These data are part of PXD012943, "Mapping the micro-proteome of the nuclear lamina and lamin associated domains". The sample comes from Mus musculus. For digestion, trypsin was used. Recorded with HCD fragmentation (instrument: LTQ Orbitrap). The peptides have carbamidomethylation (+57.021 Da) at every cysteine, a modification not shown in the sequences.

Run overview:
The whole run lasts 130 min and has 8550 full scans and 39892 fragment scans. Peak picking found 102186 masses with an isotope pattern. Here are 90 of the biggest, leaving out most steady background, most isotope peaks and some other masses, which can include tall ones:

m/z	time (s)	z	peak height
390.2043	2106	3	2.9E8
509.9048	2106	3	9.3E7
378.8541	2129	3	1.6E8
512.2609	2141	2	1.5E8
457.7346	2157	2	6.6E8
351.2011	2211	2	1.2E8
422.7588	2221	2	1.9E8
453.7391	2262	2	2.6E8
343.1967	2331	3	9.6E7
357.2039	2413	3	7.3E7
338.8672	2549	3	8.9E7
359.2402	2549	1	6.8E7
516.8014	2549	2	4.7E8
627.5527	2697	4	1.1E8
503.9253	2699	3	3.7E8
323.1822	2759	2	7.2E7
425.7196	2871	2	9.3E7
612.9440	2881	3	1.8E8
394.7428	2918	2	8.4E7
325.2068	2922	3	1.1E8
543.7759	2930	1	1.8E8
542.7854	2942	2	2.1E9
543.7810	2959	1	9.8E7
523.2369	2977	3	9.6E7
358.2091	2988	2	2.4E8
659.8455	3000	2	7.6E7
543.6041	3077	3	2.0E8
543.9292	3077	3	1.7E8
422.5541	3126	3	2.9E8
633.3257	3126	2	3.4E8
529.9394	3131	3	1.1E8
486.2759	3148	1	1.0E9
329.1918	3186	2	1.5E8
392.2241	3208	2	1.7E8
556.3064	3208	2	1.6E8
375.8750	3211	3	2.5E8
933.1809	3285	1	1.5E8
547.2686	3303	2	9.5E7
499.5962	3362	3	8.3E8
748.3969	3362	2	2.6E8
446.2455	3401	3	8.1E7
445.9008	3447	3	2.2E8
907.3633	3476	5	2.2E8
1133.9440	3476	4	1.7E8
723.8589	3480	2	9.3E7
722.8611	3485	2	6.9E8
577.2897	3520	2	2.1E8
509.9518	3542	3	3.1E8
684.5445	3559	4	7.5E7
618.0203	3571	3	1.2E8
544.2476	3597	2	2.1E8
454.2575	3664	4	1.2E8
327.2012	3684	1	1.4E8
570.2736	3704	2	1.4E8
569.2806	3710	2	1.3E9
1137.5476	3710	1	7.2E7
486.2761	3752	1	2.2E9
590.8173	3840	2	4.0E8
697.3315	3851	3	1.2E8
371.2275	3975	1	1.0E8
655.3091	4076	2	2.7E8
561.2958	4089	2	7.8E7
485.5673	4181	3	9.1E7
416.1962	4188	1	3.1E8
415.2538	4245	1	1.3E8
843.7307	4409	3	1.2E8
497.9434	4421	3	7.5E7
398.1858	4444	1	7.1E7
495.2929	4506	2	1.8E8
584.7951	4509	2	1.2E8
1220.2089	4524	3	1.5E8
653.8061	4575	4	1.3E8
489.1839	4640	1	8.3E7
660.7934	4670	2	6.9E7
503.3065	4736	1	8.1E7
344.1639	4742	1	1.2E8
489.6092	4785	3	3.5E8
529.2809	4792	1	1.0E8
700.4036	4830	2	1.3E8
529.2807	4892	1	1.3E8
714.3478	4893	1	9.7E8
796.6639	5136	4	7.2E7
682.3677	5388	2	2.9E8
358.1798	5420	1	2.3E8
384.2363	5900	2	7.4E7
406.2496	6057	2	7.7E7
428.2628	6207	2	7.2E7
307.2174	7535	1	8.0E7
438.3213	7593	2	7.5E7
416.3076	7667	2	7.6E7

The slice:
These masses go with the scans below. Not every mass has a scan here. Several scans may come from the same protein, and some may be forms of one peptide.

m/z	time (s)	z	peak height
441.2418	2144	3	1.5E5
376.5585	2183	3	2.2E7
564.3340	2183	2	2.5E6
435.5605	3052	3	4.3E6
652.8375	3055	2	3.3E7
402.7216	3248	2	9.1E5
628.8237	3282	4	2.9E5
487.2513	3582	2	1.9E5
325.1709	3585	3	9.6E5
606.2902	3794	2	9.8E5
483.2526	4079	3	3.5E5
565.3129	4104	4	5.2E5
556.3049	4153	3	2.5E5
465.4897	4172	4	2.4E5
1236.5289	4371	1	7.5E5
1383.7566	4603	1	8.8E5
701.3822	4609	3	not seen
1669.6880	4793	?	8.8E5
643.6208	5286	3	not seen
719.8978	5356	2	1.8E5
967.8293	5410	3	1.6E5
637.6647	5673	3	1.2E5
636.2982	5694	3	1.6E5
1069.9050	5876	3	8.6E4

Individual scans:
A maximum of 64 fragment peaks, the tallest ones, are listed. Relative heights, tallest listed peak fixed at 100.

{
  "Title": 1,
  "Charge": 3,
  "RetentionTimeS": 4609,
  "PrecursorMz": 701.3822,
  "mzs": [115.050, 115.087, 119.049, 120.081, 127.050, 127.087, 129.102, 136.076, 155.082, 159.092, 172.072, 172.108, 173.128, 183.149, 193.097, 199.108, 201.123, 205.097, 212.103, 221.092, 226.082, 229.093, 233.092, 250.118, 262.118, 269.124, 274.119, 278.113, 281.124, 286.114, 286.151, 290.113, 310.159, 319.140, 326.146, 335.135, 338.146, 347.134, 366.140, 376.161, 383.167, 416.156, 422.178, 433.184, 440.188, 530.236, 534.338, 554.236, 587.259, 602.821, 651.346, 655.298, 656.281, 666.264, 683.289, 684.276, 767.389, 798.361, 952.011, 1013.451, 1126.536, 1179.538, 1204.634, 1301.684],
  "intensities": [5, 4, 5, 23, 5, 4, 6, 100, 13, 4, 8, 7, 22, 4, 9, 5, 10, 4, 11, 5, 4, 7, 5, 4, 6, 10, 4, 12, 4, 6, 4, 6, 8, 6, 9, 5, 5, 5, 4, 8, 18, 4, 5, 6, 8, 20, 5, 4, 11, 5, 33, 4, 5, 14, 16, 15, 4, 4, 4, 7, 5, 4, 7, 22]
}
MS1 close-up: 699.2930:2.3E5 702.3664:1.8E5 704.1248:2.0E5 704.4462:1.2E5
Rank 1: TVLYNPLPPKNESDVFLR, 60%; or other, 40%
What each peak is: F immonium (120.08), Y immonium (136.08), a2 (173.13), b2 (201.12), y4 (534.34), y10^2 (602.82), y11^2 (651.35), y10 (1204.63), y11 (1301.68)

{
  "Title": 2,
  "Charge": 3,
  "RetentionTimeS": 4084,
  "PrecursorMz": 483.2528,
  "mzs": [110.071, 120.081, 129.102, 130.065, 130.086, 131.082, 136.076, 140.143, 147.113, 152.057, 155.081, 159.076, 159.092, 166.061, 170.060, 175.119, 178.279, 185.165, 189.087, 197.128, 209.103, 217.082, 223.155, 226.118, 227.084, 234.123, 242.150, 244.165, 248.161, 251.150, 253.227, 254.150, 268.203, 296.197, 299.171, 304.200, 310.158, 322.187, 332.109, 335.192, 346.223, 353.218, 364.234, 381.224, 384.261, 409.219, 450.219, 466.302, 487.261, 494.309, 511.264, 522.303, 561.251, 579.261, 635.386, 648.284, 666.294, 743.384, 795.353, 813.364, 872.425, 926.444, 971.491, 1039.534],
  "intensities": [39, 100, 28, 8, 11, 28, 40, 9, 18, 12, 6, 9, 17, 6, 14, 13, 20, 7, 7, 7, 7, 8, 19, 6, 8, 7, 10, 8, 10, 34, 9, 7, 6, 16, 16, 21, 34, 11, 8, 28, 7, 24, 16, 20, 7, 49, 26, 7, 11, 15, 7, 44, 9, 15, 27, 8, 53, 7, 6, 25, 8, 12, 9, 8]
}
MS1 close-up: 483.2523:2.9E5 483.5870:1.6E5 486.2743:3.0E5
Rank 1: SALHILFSEDSTK, 99%
What each peak is: H immonium (110.07), F immonium (120.08), y1-H2O (129.10), y1-NH3 (130.09), a2 (131.08), y1 (147.11), b2 (159.08), int. ST (189.09), int. SE (217.08), int. LH-CO (223.16), a3 (244.17), y2 (248.16), int. LH (251.15), b3-H2O (254.15), int. ALH (322.19), int. SED (332.11), y3 (335.19), int. LHI (364.23), a4 (381.22), b4 (409.22), y4 (450.22), a5 (494.31), y9-H2O^2 (511.26), b5 (522.30), y5-H2O (561.25), y5 (579.26), b6 (635.39), y6-H2O (648.28), y6 (666.29), y7-H2O (795.35), y7 (813.36), y8 (926.44), y9 (1039.53)

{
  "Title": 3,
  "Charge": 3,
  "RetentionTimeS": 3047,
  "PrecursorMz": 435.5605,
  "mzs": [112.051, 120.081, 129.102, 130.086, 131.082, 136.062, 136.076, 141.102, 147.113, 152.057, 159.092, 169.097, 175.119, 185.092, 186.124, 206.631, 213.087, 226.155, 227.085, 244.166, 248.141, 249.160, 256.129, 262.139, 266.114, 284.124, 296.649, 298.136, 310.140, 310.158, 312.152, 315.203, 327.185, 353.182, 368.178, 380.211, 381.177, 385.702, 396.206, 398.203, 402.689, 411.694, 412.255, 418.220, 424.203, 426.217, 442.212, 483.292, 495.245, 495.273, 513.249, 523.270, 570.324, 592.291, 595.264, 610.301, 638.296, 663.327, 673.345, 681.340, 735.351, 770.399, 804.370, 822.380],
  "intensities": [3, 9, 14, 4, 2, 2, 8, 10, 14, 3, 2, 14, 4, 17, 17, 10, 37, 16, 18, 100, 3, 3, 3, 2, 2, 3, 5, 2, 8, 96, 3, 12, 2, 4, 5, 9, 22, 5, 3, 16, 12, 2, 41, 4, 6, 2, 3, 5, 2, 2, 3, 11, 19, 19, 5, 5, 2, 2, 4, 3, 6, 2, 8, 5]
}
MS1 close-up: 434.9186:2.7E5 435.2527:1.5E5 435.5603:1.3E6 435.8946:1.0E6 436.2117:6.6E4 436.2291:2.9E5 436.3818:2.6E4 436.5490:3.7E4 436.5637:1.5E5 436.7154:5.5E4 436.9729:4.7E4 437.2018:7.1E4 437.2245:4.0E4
Rank 1: PDPAK[Biotin]SAPAPK, 90%
What each peak is: y1-H2O (129.10), y1-NH3 (130.09), int. PA-CO (141.10), y1 (147.11), int. PA (169.10), a2 (185.09), y4^2 (206.63), b2 (213.09), y2-H2O (226.16), y2 (244.17), int. SAP (256.13), int. DPA (284.12), b3 (310.14), y3 (315.20), a4 (353.18), b5^2 (368.18), b4 (381.18), b6-H2O^2 (402.69), b6^2 (411.69), y4 (412.26), int. K[Biotin]S-H2O (424.20), int. AK[Biotin] (426.22), int. K[Biotin]S (442.21), y5 (483.29), int. AK[Biotin]S (513.25), int. PAK[Biotin] (523.27), y6 (570.32), int. PAK[Biotin]S (610.30), int. DPAK[Biotin] (638.30), int. PAK[Biotin]SA (681.34), b5 (735.35), b6-H2O (804.37), b6 (822.38)

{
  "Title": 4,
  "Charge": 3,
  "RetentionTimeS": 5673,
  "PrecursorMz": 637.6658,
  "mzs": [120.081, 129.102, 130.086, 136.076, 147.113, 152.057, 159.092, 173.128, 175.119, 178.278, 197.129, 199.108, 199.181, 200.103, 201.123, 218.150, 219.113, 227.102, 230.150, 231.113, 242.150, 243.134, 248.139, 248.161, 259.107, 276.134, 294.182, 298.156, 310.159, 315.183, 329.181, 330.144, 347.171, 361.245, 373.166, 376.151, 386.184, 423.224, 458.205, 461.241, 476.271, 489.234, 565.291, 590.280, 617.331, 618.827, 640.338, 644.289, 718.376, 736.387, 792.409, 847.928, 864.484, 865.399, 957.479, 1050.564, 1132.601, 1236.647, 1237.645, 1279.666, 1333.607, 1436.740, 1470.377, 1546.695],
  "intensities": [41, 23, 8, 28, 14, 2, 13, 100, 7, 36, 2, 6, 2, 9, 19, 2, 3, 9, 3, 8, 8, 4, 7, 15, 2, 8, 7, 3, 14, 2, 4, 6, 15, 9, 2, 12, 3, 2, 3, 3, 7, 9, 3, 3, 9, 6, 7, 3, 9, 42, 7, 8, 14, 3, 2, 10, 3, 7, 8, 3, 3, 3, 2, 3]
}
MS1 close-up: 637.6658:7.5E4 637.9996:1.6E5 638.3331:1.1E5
Rank 1: SLQFAQWWKPYDITK, 99%
What each peak is: F immonium (120.08), y1-H2O (129.10), y1-NH3 (130.09), Y immonium (136.08), y1 (147.11), W immonium (159.09), a2 (173.13), int. AQ (200.10), b2 (201.12), int. FA (219.11), y2-H2O (230.15), int. LQ (242.15), int. QF-CO (248.14), y2 (248.16), int. QF (276.13), int. WK (315.18), b3 (329.18), int. QFA (347.17), y3 (361.25), int. WW (373.17), int. PYD (376.15), int. AQW (386.18), y4 (476.27), int. PYDI (489.23), int. PYDIT (590.28), y9^2 (618.83), y6 (736.39), y7 (864.48), y8 (1050.56), y9 (1236.65), y9 iso1 (1237.65)

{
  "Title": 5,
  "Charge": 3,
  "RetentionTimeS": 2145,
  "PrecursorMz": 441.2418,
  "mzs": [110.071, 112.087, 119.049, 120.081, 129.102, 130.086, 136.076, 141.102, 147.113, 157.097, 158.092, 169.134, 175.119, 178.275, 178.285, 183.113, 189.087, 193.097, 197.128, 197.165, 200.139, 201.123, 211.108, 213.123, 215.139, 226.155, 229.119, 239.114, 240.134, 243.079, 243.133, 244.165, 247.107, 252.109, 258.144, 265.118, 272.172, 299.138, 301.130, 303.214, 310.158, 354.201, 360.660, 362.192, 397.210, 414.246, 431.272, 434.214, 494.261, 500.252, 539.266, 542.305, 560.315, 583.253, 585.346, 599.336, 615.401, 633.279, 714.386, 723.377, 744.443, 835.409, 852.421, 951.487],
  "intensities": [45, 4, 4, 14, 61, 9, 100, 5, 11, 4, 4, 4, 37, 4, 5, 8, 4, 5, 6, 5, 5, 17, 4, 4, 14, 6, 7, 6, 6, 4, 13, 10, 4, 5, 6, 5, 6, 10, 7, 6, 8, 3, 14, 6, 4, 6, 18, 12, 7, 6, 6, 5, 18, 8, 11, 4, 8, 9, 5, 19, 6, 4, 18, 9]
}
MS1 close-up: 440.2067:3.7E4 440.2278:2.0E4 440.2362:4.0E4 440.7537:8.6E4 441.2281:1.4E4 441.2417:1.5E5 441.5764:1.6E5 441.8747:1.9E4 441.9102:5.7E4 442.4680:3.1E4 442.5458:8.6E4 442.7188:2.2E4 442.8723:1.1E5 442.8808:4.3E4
Rank 1: KLEVEYEQKR, 98%
What each peak is: R-NH3 immonium (112.09), Y immonium (136.08), y1-NH3 (158.09), y1 (175.12), y2 (303.21), b3-NH3 (354.20), y5^2 (362.19), y3-NH3 (414.25), y3 (431.27), y4-H2O (542.31), y4 (560.32), b5 (599.34), y5 (723.38), y6 (852.42), y7 (951.49)

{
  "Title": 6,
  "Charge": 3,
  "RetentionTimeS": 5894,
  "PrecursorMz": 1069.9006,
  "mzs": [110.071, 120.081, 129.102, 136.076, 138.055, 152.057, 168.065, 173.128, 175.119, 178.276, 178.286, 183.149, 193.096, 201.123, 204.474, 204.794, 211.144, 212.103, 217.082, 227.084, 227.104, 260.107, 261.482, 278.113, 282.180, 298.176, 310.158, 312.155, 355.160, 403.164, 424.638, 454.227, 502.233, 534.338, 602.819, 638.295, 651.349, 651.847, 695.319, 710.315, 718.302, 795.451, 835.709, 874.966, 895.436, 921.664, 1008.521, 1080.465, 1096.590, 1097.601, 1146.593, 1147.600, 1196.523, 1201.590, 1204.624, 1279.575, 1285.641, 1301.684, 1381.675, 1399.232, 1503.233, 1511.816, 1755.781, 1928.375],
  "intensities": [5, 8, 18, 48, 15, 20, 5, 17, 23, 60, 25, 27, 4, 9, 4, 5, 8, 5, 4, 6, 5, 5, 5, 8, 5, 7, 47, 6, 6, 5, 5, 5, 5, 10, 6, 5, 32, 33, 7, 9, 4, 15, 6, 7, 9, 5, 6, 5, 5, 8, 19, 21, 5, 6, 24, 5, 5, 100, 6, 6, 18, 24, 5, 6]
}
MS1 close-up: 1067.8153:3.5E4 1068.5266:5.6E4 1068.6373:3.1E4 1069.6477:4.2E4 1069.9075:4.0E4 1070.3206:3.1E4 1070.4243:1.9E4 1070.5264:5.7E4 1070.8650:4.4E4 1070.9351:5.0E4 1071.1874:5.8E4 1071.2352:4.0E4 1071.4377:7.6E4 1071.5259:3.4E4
Rank 1: SLPLPN[Deamidated]EK[Biotin]TVLYNPLPPKNESDVFLR, 15%; or SLPLPNEK[Biotin]TVLYNPLPPKNESDVFLR picked at isotope +1, 10%; or SLPLPNEK[Biotin]TVLYN[Deamidated]PLPPKNESDVFLR, 10%; or other, 65%
Either deamidation, or the instrument picked a heavier isotope.
What each peak is (top candidate): F immonium (120.08), Y immonium (136.08), a2 (173.13), y1 (175.12), b2 (201.12), b3 (298.18), y4 (534.34), y10^2 (602.82), y11^2 (651.35), y11^2 iso1 (651.85), y10 (1204.62), y11 (1301.68), y13 (1511.82)

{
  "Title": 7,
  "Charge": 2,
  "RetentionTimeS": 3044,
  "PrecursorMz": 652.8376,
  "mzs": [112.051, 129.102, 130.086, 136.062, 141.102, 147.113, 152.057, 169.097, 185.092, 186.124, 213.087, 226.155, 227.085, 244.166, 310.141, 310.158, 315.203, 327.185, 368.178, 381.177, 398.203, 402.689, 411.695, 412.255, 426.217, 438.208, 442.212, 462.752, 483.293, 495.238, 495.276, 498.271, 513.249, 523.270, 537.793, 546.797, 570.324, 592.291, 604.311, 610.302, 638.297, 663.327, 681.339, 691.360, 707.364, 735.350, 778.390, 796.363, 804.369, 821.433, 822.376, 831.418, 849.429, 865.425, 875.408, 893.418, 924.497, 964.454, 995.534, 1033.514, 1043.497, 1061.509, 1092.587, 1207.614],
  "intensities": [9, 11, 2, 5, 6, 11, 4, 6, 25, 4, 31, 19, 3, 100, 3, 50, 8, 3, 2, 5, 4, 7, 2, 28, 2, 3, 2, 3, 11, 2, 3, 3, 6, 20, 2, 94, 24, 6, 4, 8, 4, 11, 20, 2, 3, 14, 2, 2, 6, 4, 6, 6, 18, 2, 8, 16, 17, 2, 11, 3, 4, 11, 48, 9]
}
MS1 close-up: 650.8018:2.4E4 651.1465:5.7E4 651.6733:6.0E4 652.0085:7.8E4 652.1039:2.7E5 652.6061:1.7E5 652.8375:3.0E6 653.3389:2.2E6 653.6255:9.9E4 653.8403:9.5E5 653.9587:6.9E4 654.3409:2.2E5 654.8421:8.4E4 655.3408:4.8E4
Same neutral mass as scan 3, at another charge and at about the same time. The peaks in common include that scan's b6, b6^2, y1, y2, y3, y4, y5 and y6.
Rank 1: PDPAK[Biotin]SAPAPK, 90%
What each peak is: y1-H2O (129.10), y1-NH3 (130.09), int. PA-CO (141.10), y1 (147.11), int. PA (169.10), a2 (185.09), b2 (213.09), y2-H2O (226.16), y2 (244.17), b3 (310.14), y3 (315.20), b5^2 (368.18), b4 (381.18), b6-H2O^2 (402.69), b6^2 (411.70), y4 (412.26), int. AK[Biotin] (426.22), b7-H2O^2 (438.21), int. K[Biotin]S (442.21), y7^2 (462.75), y5 (483.29), int. AK[Biotin]S-H2O (495.24), y8^2 (498.27), int. AK[Biotin]S (513.25), int. PAK[Biotin] (523.27), y9-H2O^2 (537.79), y9^2 (546.80), y6 (570.32), y10^2 (604.31), int. PAK[Biotin]S (610.30), int. DPAK[Biotin] (638.30), int. PAK[Biotin]SA (681.34), b5 (735.35), int. PAK[Biotin]SAP (778.39), b6-H2O (804.37), b6 (822.38), a7 (865.43), b7-H2O (875.41), b7 (893.42), y7 (924.50), y8 (995.53), a9 (1033.51), b9-H2O (1043.50), b9 (1061.51), y9 (1092.59), y10 (1207.61)

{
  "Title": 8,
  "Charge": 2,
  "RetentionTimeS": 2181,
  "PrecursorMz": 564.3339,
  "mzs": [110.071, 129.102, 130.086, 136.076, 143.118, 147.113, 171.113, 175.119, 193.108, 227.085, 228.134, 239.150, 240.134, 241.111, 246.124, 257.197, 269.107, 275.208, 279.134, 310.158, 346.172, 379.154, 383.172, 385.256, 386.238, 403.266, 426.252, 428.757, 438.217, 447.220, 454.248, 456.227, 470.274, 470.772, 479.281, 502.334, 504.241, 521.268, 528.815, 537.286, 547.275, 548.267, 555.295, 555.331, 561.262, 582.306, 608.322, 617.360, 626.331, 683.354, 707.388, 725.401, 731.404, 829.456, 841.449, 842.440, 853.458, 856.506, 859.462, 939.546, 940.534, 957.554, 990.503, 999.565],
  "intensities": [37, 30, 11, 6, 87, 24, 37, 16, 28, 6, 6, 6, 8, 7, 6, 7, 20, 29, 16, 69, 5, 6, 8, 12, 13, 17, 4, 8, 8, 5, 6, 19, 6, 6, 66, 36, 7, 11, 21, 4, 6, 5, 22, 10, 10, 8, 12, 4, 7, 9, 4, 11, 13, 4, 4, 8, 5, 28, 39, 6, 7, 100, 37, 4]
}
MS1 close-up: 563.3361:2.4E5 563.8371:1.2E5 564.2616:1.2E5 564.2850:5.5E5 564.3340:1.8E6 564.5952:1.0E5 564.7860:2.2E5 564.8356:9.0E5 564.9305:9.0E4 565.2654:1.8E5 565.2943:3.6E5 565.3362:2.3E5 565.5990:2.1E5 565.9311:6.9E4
Rank 1: AVTK[Biotin]VQKK, 90%
What each peak is: y1-H2O (129.10), y1-NH3 (130.09), a2 (143.12), y1 (147.11), b2 (171.11), int. VQ (228.13), y2-H2O (257.20), y2 (275.21), y3-H2O (385.26), y3-NH3 (386.24), y3 (403.27), int. K[Biotin]V-CO (426.25), y5^2 (428.76), int. TK[Biotin]-H2O (438.22), int. K[Biotin]V (454.25), int. TK[Biotin] (456.23), y6-H2O^2 (470.27), y6-NH3^2 (470.77), y6^2 (479.28), y4 (502.33), y7^2 (528.82), int. VTK[Biotin]-H2O (537.29), int. VTK[Biotin] (555.30), parent-H2O^2 (555.33), int. K[Biotin]VQ (582.31), b4-H2O (608.32), b4 (626.33), int. TK[Biotin]VQ (683.35), b5-H2O (707.39), b5 (725.40), b6 (853.46), y5 (856.51), y6-H2O (939.55), y6-NH3 (940.53), y6 (957.55)

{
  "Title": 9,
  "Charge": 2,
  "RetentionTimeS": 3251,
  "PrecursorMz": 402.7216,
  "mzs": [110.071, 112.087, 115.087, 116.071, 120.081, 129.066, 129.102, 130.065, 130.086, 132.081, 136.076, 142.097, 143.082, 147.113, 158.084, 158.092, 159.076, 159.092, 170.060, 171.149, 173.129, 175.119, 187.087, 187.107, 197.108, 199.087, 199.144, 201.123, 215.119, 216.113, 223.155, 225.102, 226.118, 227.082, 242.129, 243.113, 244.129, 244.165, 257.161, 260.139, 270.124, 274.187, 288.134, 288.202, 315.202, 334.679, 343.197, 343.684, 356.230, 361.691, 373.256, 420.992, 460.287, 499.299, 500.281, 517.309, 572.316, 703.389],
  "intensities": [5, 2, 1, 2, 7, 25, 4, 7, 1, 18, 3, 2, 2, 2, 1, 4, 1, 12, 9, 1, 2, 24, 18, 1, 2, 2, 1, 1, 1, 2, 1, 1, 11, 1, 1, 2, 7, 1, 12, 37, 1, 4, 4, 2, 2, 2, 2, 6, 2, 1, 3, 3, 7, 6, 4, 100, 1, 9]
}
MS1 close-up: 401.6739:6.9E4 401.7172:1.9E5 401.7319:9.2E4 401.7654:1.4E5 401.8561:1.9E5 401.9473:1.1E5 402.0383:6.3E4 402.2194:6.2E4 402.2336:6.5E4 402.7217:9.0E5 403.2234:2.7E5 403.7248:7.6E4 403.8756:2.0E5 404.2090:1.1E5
Rank 1: TWGSVVR, 99%
What each peak is: R-NH3 immonium (112.09), y1-NH3 (158.09), W immonium (159.09), int. VV-CO (171.15), y1 (175.12), int. SV (187.11), int. VV (199.14), int. GSV-H2O (226.12), int. GSV (244.13), y2-NH3 (257.16), a2 (260.14), b2-H2O (270.12), y2 (274.19), b2 (288.13), int. GSVV (343.20), y6-NH3^2 (343.68), y3-NH3 (356.23), y3 (373.26), y4 (460.29), y5-H2O (499.30), y5-NH3 (500.28), y5 (517.31), y6 (703.39)

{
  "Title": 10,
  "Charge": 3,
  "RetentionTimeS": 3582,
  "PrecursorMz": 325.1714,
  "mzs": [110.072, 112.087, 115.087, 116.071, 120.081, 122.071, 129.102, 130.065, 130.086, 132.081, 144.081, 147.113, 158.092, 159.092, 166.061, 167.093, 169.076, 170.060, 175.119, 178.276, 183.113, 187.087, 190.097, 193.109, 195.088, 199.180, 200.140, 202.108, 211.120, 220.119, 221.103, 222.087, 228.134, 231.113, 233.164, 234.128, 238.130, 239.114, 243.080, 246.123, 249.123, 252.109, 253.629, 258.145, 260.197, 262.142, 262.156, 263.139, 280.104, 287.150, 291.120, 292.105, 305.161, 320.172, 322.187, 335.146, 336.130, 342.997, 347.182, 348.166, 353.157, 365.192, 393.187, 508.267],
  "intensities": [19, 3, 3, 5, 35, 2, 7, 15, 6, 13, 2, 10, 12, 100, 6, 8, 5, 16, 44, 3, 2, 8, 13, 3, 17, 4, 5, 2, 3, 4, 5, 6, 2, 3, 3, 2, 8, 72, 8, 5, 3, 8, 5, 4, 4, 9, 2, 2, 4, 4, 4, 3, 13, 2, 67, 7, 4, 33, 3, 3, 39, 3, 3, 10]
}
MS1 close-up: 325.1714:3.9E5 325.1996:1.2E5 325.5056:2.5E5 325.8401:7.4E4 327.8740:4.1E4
Rank 1: THNLWFR, 95%
What each peak is: H immonium (110.07), R-NH3 immonium (112.09), F immonium (120.08), y1-NH3 (158.09), W immonium (159.09), y1 (175.12), int. NL-CO (200.14), a2 (211.12), b2-H2O (221.10), int. NL (228.13), b2 (239.11), y3-NH3^2 (246.12), int. HN (252.11), y2-NH3 (305.16), y2 (322.19), b3-H2O (335.15), b3-NH3 (336.13), b3 (353.16), int. HNL (365.19), y3 (508.27)

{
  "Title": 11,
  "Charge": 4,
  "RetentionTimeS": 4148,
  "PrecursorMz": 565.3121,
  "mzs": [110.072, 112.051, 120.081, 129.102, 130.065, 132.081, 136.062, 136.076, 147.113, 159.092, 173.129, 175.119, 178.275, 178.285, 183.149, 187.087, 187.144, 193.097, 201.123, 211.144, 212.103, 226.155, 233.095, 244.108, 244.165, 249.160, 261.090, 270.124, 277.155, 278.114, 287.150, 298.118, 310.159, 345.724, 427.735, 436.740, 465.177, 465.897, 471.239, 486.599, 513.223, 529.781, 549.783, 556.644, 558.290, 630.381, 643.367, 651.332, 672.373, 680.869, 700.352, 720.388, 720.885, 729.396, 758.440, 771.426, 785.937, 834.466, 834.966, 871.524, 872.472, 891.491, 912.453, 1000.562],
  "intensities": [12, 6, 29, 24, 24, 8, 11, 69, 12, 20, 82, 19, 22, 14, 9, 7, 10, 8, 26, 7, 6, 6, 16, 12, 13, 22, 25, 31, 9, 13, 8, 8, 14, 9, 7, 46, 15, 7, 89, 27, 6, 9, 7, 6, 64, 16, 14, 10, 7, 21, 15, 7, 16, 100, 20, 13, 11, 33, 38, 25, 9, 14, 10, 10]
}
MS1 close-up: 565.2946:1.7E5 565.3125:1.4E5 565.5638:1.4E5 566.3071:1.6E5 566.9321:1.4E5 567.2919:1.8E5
Rank 1: TVLYNPLPPKNESDVFLRR, 90%
What each peak is: F immonium (120.08), Y immonium (136.08), a2 (173.13), y1 (175.12), b2 (201.12), y5^2 (345.72), y12^3 (486.60), y14^3 (556.64), y11^2 (680.87), y12-H2O^2 (720.39), y12-NH3^2 (720.89), y12^2 (729.40), y13^2 (785.94), y14^2 (834.47), y14^2 iso1 (834.97), y15^2 (891.49)

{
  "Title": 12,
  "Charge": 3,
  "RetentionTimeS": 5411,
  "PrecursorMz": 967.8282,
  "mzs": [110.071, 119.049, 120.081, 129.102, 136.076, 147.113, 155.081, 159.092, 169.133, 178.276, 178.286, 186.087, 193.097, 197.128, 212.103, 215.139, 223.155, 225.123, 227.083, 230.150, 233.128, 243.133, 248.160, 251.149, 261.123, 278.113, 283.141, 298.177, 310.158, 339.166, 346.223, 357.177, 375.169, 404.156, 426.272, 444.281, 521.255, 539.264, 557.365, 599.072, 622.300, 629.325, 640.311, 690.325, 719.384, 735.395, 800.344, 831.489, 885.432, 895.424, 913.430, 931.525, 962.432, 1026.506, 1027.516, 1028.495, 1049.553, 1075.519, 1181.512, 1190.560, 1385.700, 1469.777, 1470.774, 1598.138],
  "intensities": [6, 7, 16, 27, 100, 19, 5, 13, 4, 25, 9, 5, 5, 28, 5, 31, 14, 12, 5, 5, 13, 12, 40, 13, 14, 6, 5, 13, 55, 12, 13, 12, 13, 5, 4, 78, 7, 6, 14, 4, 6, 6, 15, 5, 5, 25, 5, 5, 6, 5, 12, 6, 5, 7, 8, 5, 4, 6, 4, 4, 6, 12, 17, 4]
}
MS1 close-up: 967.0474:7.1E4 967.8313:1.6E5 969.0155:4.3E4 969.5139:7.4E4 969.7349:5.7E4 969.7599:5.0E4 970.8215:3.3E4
Rank 1: ELNPYWKDGGTGLPSK[Biotin]TCILPVTK picked at isotope +1, 40%; or other, 60%
What each peak is: y1-H2O (129.10), Y immonium (136.08), y1 (147.11), W immonium (159.09), int. PV-CO (169.13), int. PV (197.13), int. NP (212.10), a2 (215.14), b2-H2O (225.12), y2-H2O (230.15), int. PY-CO (233.13), b2 (243.13), y2 (248.16), int. PY (261.12), int. LPS (298.18), b3-H2O (339.17), b3 (357.18), int. NPY (375.17), y4-H2O (426.27), y4 (444.28), int. PSK[Biotin]-H2O (521.26), int. PSK[Biotin] (539.26), y5 (557.37), int. PSK[Biotin]T (640.31), int. PYWKD (690.33), y11^2 (735.40), int. PSK[Biotin]TC (800.34), int. PSK[Biotin]TCI (913.43), y8 (931.53), y18^2 (1049.55), y11 (1469.78), y11 iso1 (1470.77)

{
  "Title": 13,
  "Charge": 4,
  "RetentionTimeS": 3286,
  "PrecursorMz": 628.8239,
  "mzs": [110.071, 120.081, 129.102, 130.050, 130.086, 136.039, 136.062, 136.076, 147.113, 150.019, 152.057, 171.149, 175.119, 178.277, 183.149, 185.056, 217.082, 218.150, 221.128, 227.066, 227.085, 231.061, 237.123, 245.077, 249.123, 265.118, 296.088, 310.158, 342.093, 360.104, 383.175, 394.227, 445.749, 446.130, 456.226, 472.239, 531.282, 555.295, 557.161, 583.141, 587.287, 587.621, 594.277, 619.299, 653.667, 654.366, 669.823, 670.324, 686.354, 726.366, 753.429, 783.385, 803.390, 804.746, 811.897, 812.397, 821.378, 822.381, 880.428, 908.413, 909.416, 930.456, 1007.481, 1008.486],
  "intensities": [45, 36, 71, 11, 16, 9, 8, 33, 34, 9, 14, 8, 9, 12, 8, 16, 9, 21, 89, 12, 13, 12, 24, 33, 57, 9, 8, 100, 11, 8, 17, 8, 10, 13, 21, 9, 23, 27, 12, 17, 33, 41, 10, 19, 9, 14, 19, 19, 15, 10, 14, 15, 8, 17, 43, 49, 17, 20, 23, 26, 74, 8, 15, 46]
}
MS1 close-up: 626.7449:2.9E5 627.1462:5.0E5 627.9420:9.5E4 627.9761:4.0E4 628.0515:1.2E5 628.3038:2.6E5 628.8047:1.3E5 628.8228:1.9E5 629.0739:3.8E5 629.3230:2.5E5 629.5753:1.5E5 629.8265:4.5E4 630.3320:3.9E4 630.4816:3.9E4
Rank 1: TK[Biotin]VVVHGNLTGGSRNESGFQAK, 75%; or other, 25%
What each peak is: H immonium (110.07), F immonium (120.08), y1-H2O (129.10), y1-NH3 (130.09), y1 (147.11), y2 (218.15), b6^2 (445.75), b2 (456.23), b8^2 (531.28), b3 (555.30), y17^3 (587.29), y17^3 iso1 (587.62), y12^2 (619.30), b4 (654.37), y13^2 (669.82), y13^2 iso1 (670.32), y20^3 (686.35), y14^2 (726.37), b5 (753.43), y15^2 (783.39), y16-NH3^2 (803.39), y16^2 (811.90), y16^2 iso1 (812.40)

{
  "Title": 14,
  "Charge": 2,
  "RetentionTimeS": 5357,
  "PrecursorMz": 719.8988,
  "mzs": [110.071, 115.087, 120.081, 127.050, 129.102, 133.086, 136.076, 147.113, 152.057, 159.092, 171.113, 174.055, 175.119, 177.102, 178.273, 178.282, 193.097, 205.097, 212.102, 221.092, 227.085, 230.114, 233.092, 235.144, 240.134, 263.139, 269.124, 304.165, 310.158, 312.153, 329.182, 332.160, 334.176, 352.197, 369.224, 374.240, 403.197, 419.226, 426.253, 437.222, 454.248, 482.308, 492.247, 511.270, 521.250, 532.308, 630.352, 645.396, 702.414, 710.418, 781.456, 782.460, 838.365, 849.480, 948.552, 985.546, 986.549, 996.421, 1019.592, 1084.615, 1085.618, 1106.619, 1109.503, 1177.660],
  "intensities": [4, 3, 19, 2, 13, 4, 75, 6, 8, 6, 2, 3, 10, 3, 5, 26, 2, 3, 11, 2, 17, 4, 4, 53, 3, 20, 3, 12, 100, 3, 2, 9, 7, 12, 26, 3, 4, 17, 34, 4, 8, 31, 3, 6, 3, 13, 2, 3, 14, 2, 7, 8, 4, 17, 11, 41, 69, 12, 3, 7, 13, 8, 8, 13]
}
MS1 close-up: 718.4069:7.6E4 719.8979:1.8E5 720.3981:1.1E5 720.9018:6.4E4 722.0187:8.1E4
Rank 1: K[Biotin]VGFALDLPPR, 90%
What each peak is: F immonium (120.08), y1 (175.12), int. VGF (304.17), y3-NH3 (352.20), y3 (369.22), a2 (426.25), b2-NH3 (437.22), b2 (454.25), y4 (482.31), b3 (511.27), y6 (710.42), y7 (781.46), y9 (985.55), y10 (1084.62)

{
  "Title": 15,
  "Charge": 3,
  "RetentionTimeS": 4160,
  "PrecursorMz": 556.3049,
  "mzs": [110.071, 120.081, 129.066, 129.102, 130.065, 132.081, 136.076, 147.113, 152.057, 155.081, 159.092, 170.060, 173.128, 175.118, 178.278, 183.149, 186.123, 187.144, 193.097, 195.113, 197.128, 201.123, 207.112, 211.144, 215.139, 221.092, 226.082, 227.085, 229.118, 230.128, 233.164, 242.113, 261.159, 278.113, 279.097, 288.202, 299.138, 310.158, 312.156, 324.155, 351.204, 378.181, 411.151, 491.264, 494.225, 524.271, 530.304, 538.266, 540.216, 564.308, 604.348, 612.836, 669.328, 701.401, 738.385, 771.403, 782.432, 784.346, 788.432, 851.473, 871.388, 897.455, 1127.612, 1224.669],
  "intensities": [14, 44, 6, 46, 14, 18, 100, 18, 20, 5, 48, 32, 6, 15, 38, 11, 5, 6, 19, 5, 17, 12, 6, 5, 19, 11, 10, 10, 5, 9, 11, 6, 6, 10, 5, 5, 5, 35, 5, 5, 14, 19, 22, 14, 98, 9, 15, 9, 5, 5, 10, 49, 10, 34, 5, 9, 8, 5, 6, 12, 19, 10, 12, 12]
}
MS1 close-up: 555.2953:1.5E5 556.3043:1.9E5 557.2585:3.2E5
Rank 1: WAGKPPELSPLICAK, 99%
What each peak is: y1-H2O (129.10), y1 (147.11), W immonium (159.09), y2-NH3 (201.12), a2 (230.13), int. PPE (324.16), y6^2 (351.20), y3 (378.18), y4 (491.26), int. PPELS (524.27), y10^2 (564.31), y5 (604.35), y11^2 (612.84), y6 (701.40), y7-NH3 (771.40), y7 (788.43), y10 (1127.61), y11 (1224.67)

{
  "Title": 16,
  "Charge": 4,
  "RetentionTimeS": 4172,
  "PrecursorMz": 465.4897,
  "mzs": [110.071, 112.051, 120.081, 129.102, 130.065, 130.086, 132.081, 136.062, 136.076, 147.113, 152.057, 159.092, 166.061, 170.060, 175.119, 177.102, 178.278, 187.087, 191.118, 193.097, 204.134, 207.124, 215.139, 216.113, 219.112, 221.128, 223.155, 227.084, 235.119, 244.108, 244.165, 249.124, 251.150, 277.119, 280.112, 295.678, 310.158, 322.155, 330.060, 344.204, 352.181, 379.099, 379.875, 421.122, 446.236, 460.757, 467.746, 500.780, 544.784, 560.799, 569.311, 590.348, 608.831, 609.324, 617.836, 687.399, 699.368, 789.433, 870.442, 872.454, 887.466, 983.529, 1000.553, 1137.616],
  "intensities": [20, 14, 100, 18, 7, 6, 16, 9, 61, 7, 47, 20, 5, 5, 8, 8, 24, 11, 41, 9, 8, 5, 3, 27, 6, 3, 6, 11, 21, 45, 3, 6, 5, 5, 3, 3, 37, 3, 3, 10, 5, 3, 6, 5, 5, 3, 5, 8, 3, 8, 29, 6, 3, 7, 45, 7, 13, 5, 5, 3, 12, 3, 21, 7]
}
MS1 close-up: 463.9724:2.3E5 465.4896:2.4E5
Rank 1: AFGWYPHLGRLDNQGK, 99%
What each peak is: H immonium (110.07), F immonium (120.08), y1-H2O (129.10), y1-NH3 (130.09), Y immonium (136.08), y1 (147.11), W immonium (159.09), a2 (191.12), y2 (204.13), int. PH-CO (207.12), int. GW-CO (216.11), b2 (219.11), int. HL-CO (223.16), int. PH (235.12), int. GW (244.11), int. HL (251.15), y10^3 (379.88), y4 (446.24), y9^2 (500.78), y10-NH3^2 (560.80), y10^2 (569.31), y11-H2O^2 (608.83), y11-NH3^2 (609.32), y11^2 (617.84), y12^2 (699.37), y8-NH3 (870.44), y8 (887.47), y9-NH3 (983.53), y9 (1000.55), y10 (1137.62)

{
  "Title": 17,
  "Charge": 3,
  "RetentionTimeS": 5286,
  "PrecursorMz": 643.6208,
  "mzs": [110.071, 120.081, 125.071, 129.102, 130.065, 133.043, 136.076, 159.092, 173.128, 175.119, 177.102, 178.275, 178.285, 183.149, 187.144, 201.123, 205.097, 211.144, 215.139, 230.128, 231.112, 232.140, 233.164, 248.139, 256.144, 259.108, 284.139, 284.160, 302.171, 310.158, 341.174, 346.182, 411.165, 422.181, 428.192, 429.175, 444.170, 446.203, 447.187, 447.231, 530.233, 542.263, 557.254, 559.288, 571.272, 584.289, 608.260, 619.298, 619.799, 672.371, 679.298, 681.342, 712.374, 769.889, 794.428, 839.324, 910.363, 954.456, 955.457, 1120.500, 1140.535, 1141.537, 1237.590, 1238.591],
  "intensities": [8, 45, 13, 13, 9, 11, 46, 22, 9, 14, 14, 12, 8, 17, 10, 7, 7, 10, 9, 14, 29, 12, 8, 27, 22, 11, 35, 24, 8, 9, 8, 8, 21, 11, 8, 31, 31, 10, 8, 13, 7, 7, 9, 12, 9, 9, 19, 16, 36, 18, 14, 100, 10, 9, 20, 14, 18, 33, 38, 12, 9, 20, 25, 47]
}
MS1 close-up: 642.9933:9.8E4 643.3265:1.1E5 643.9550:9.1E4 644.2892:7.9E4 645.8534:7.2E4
Rank 1: STYCPSLPLACAWSCR, 90%
What each peak is: C(cam) immonium (133.04), Y immonium (136.08), W immonium (159.09), y1 (175.12), y6-H2O^2 (411.17), y3 (422.18), y4 (608.26), y5 (679.30), y6 (839.32), y7 (910.36), y9 (1120.50)
Looks chimeric with: QFSTLIPWCLPHTGNR (3+, m/z 642.99): y3 (346.18), y4 (447.23), y5 (584.29), y6 (681.34), y7 (794.43), y8 (954.46), y9 (1140.54), y10 (1237.59)

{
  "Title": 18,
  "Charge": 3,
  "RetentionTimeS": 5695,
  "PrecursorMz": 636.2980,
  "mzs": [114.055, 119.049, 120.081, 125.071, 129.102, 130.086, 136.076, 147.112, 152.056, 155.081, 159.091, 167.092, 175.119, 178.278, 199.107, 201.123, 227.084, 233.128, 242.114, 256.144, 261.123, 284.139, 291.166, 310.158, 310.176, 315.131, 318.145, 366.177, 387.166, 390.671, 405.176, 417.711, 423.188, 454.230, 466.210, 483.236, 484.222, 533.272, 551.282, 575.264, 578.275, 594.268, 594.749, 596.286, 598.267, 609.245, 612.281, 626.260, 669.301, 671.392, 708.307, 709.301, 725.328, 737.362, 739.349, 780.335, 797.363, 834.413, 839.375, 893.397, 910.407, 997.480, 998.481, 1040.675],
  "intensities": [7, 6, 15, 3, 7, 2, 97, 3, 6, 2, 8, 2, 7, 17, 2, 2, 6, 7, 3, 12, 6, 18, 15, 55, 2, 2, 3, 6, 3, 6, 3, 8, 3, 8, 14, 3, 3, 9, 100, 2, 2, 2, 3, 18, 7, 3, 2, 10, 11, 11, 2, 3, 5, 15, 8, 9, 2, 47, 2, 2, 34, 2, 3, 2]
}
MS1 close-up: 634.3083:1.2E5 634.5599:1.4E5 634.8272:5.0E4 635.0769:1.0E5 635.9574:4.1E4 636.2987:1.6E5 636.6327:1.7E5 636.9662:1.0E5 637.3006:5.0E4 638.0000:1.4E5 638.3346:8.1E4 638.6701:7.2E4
Rank 1: not identified

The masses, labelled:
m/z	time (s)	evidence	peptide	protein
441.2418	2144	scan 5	KLEVEYEQKR	Wbp11
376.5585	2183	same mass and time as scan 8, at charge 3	AVTK[Biotin]VQKK	H2bc18
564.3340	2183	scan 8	AVTK[Biotin]VQKK	H2bc18
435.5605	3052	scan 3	PDPAK[Biotin]SAPAPK	H2bc18
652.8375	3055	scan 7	PDPAK[Biotin]SAPAPK	H2bc18
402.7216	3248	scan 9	TWGSVVR	Zc3hc1
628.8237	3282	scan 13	TK[Biotin]VVVHGNLTGGSRNESGFQAK (uncertain)	Nepro, if the peptide is right
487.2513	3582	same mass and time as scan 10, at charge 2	THNLWFR	Trrap
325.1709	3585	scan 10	THNLWFR	Trrap
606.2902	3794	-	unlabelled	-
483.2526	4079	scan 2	SALHILFSEDSTK	Utp4
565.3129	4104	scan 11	TVLYNPLPPKNESDVFLRR	Utp4
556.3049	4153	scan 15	WAGKPPELSPLICAK	Zc3hc1
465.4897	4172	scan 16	AFGWYPHLGRLDNQGK	Mfge8
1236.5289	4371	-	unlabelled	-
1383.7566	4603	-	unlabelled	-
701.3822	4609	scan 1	TVLYNPLPPKNESDVFLR (uncertain)	Utp4, if the peptide is right
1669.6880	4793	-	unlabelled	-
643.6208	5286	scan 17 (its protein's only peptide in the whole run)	STYCPSLPLACAWSCR	Med16 (rests on one peptide)
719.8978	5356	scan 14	K[Biotin]VGFALDLPPR	Wbp11
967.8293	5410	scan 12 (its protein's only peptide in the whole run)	ELNPYWKDGGTGLPSK[Biotin]TCILPVTK picked at isotope +1 (only a guess)	Cwf19l2, if the peptide is right (rests on one peptide)
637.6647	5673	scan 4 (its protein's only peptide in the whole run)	SLQFAQWWKPYDITK	Cwf19l2 (rests on one peptide)
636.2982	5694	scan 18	unlabelled	-
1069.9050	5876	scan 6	SLPLPN[Deamidated]EK[Biotin]TVLYNPLPPKNESDVFLR (only a guess)	Utp4, if the peptide is right

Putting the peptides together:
- Scans 2 and 11: 2 peptides of U3 small nucleolar RNA-associated protein 4 homolog (Utp4, Q8R2N2). These scans cover residues 439-451 and 618-636 of its 686 residues. Scans 1 and 6 may belong here too.
- Scans 3, 7 and 8: 2 peptides of Histone H2B type 2-B (H2bc18, Q64525). These scans cover residues 2-12 and 18-25 of its 126 residues.
- Scans 5 and 14: 2 peptides of WW domain-binding protein 11 (Wbp11, Q923D5). These scans cover residues 109-118 and 218-228 of its 641 residues.
- Scans 9 and 15: 2 peptides of Zinc finger C3HC-type protein 1 (Zc3hc1, Q80YV2). These scans cover residues 17-23 and 90-104 of its 501 residues.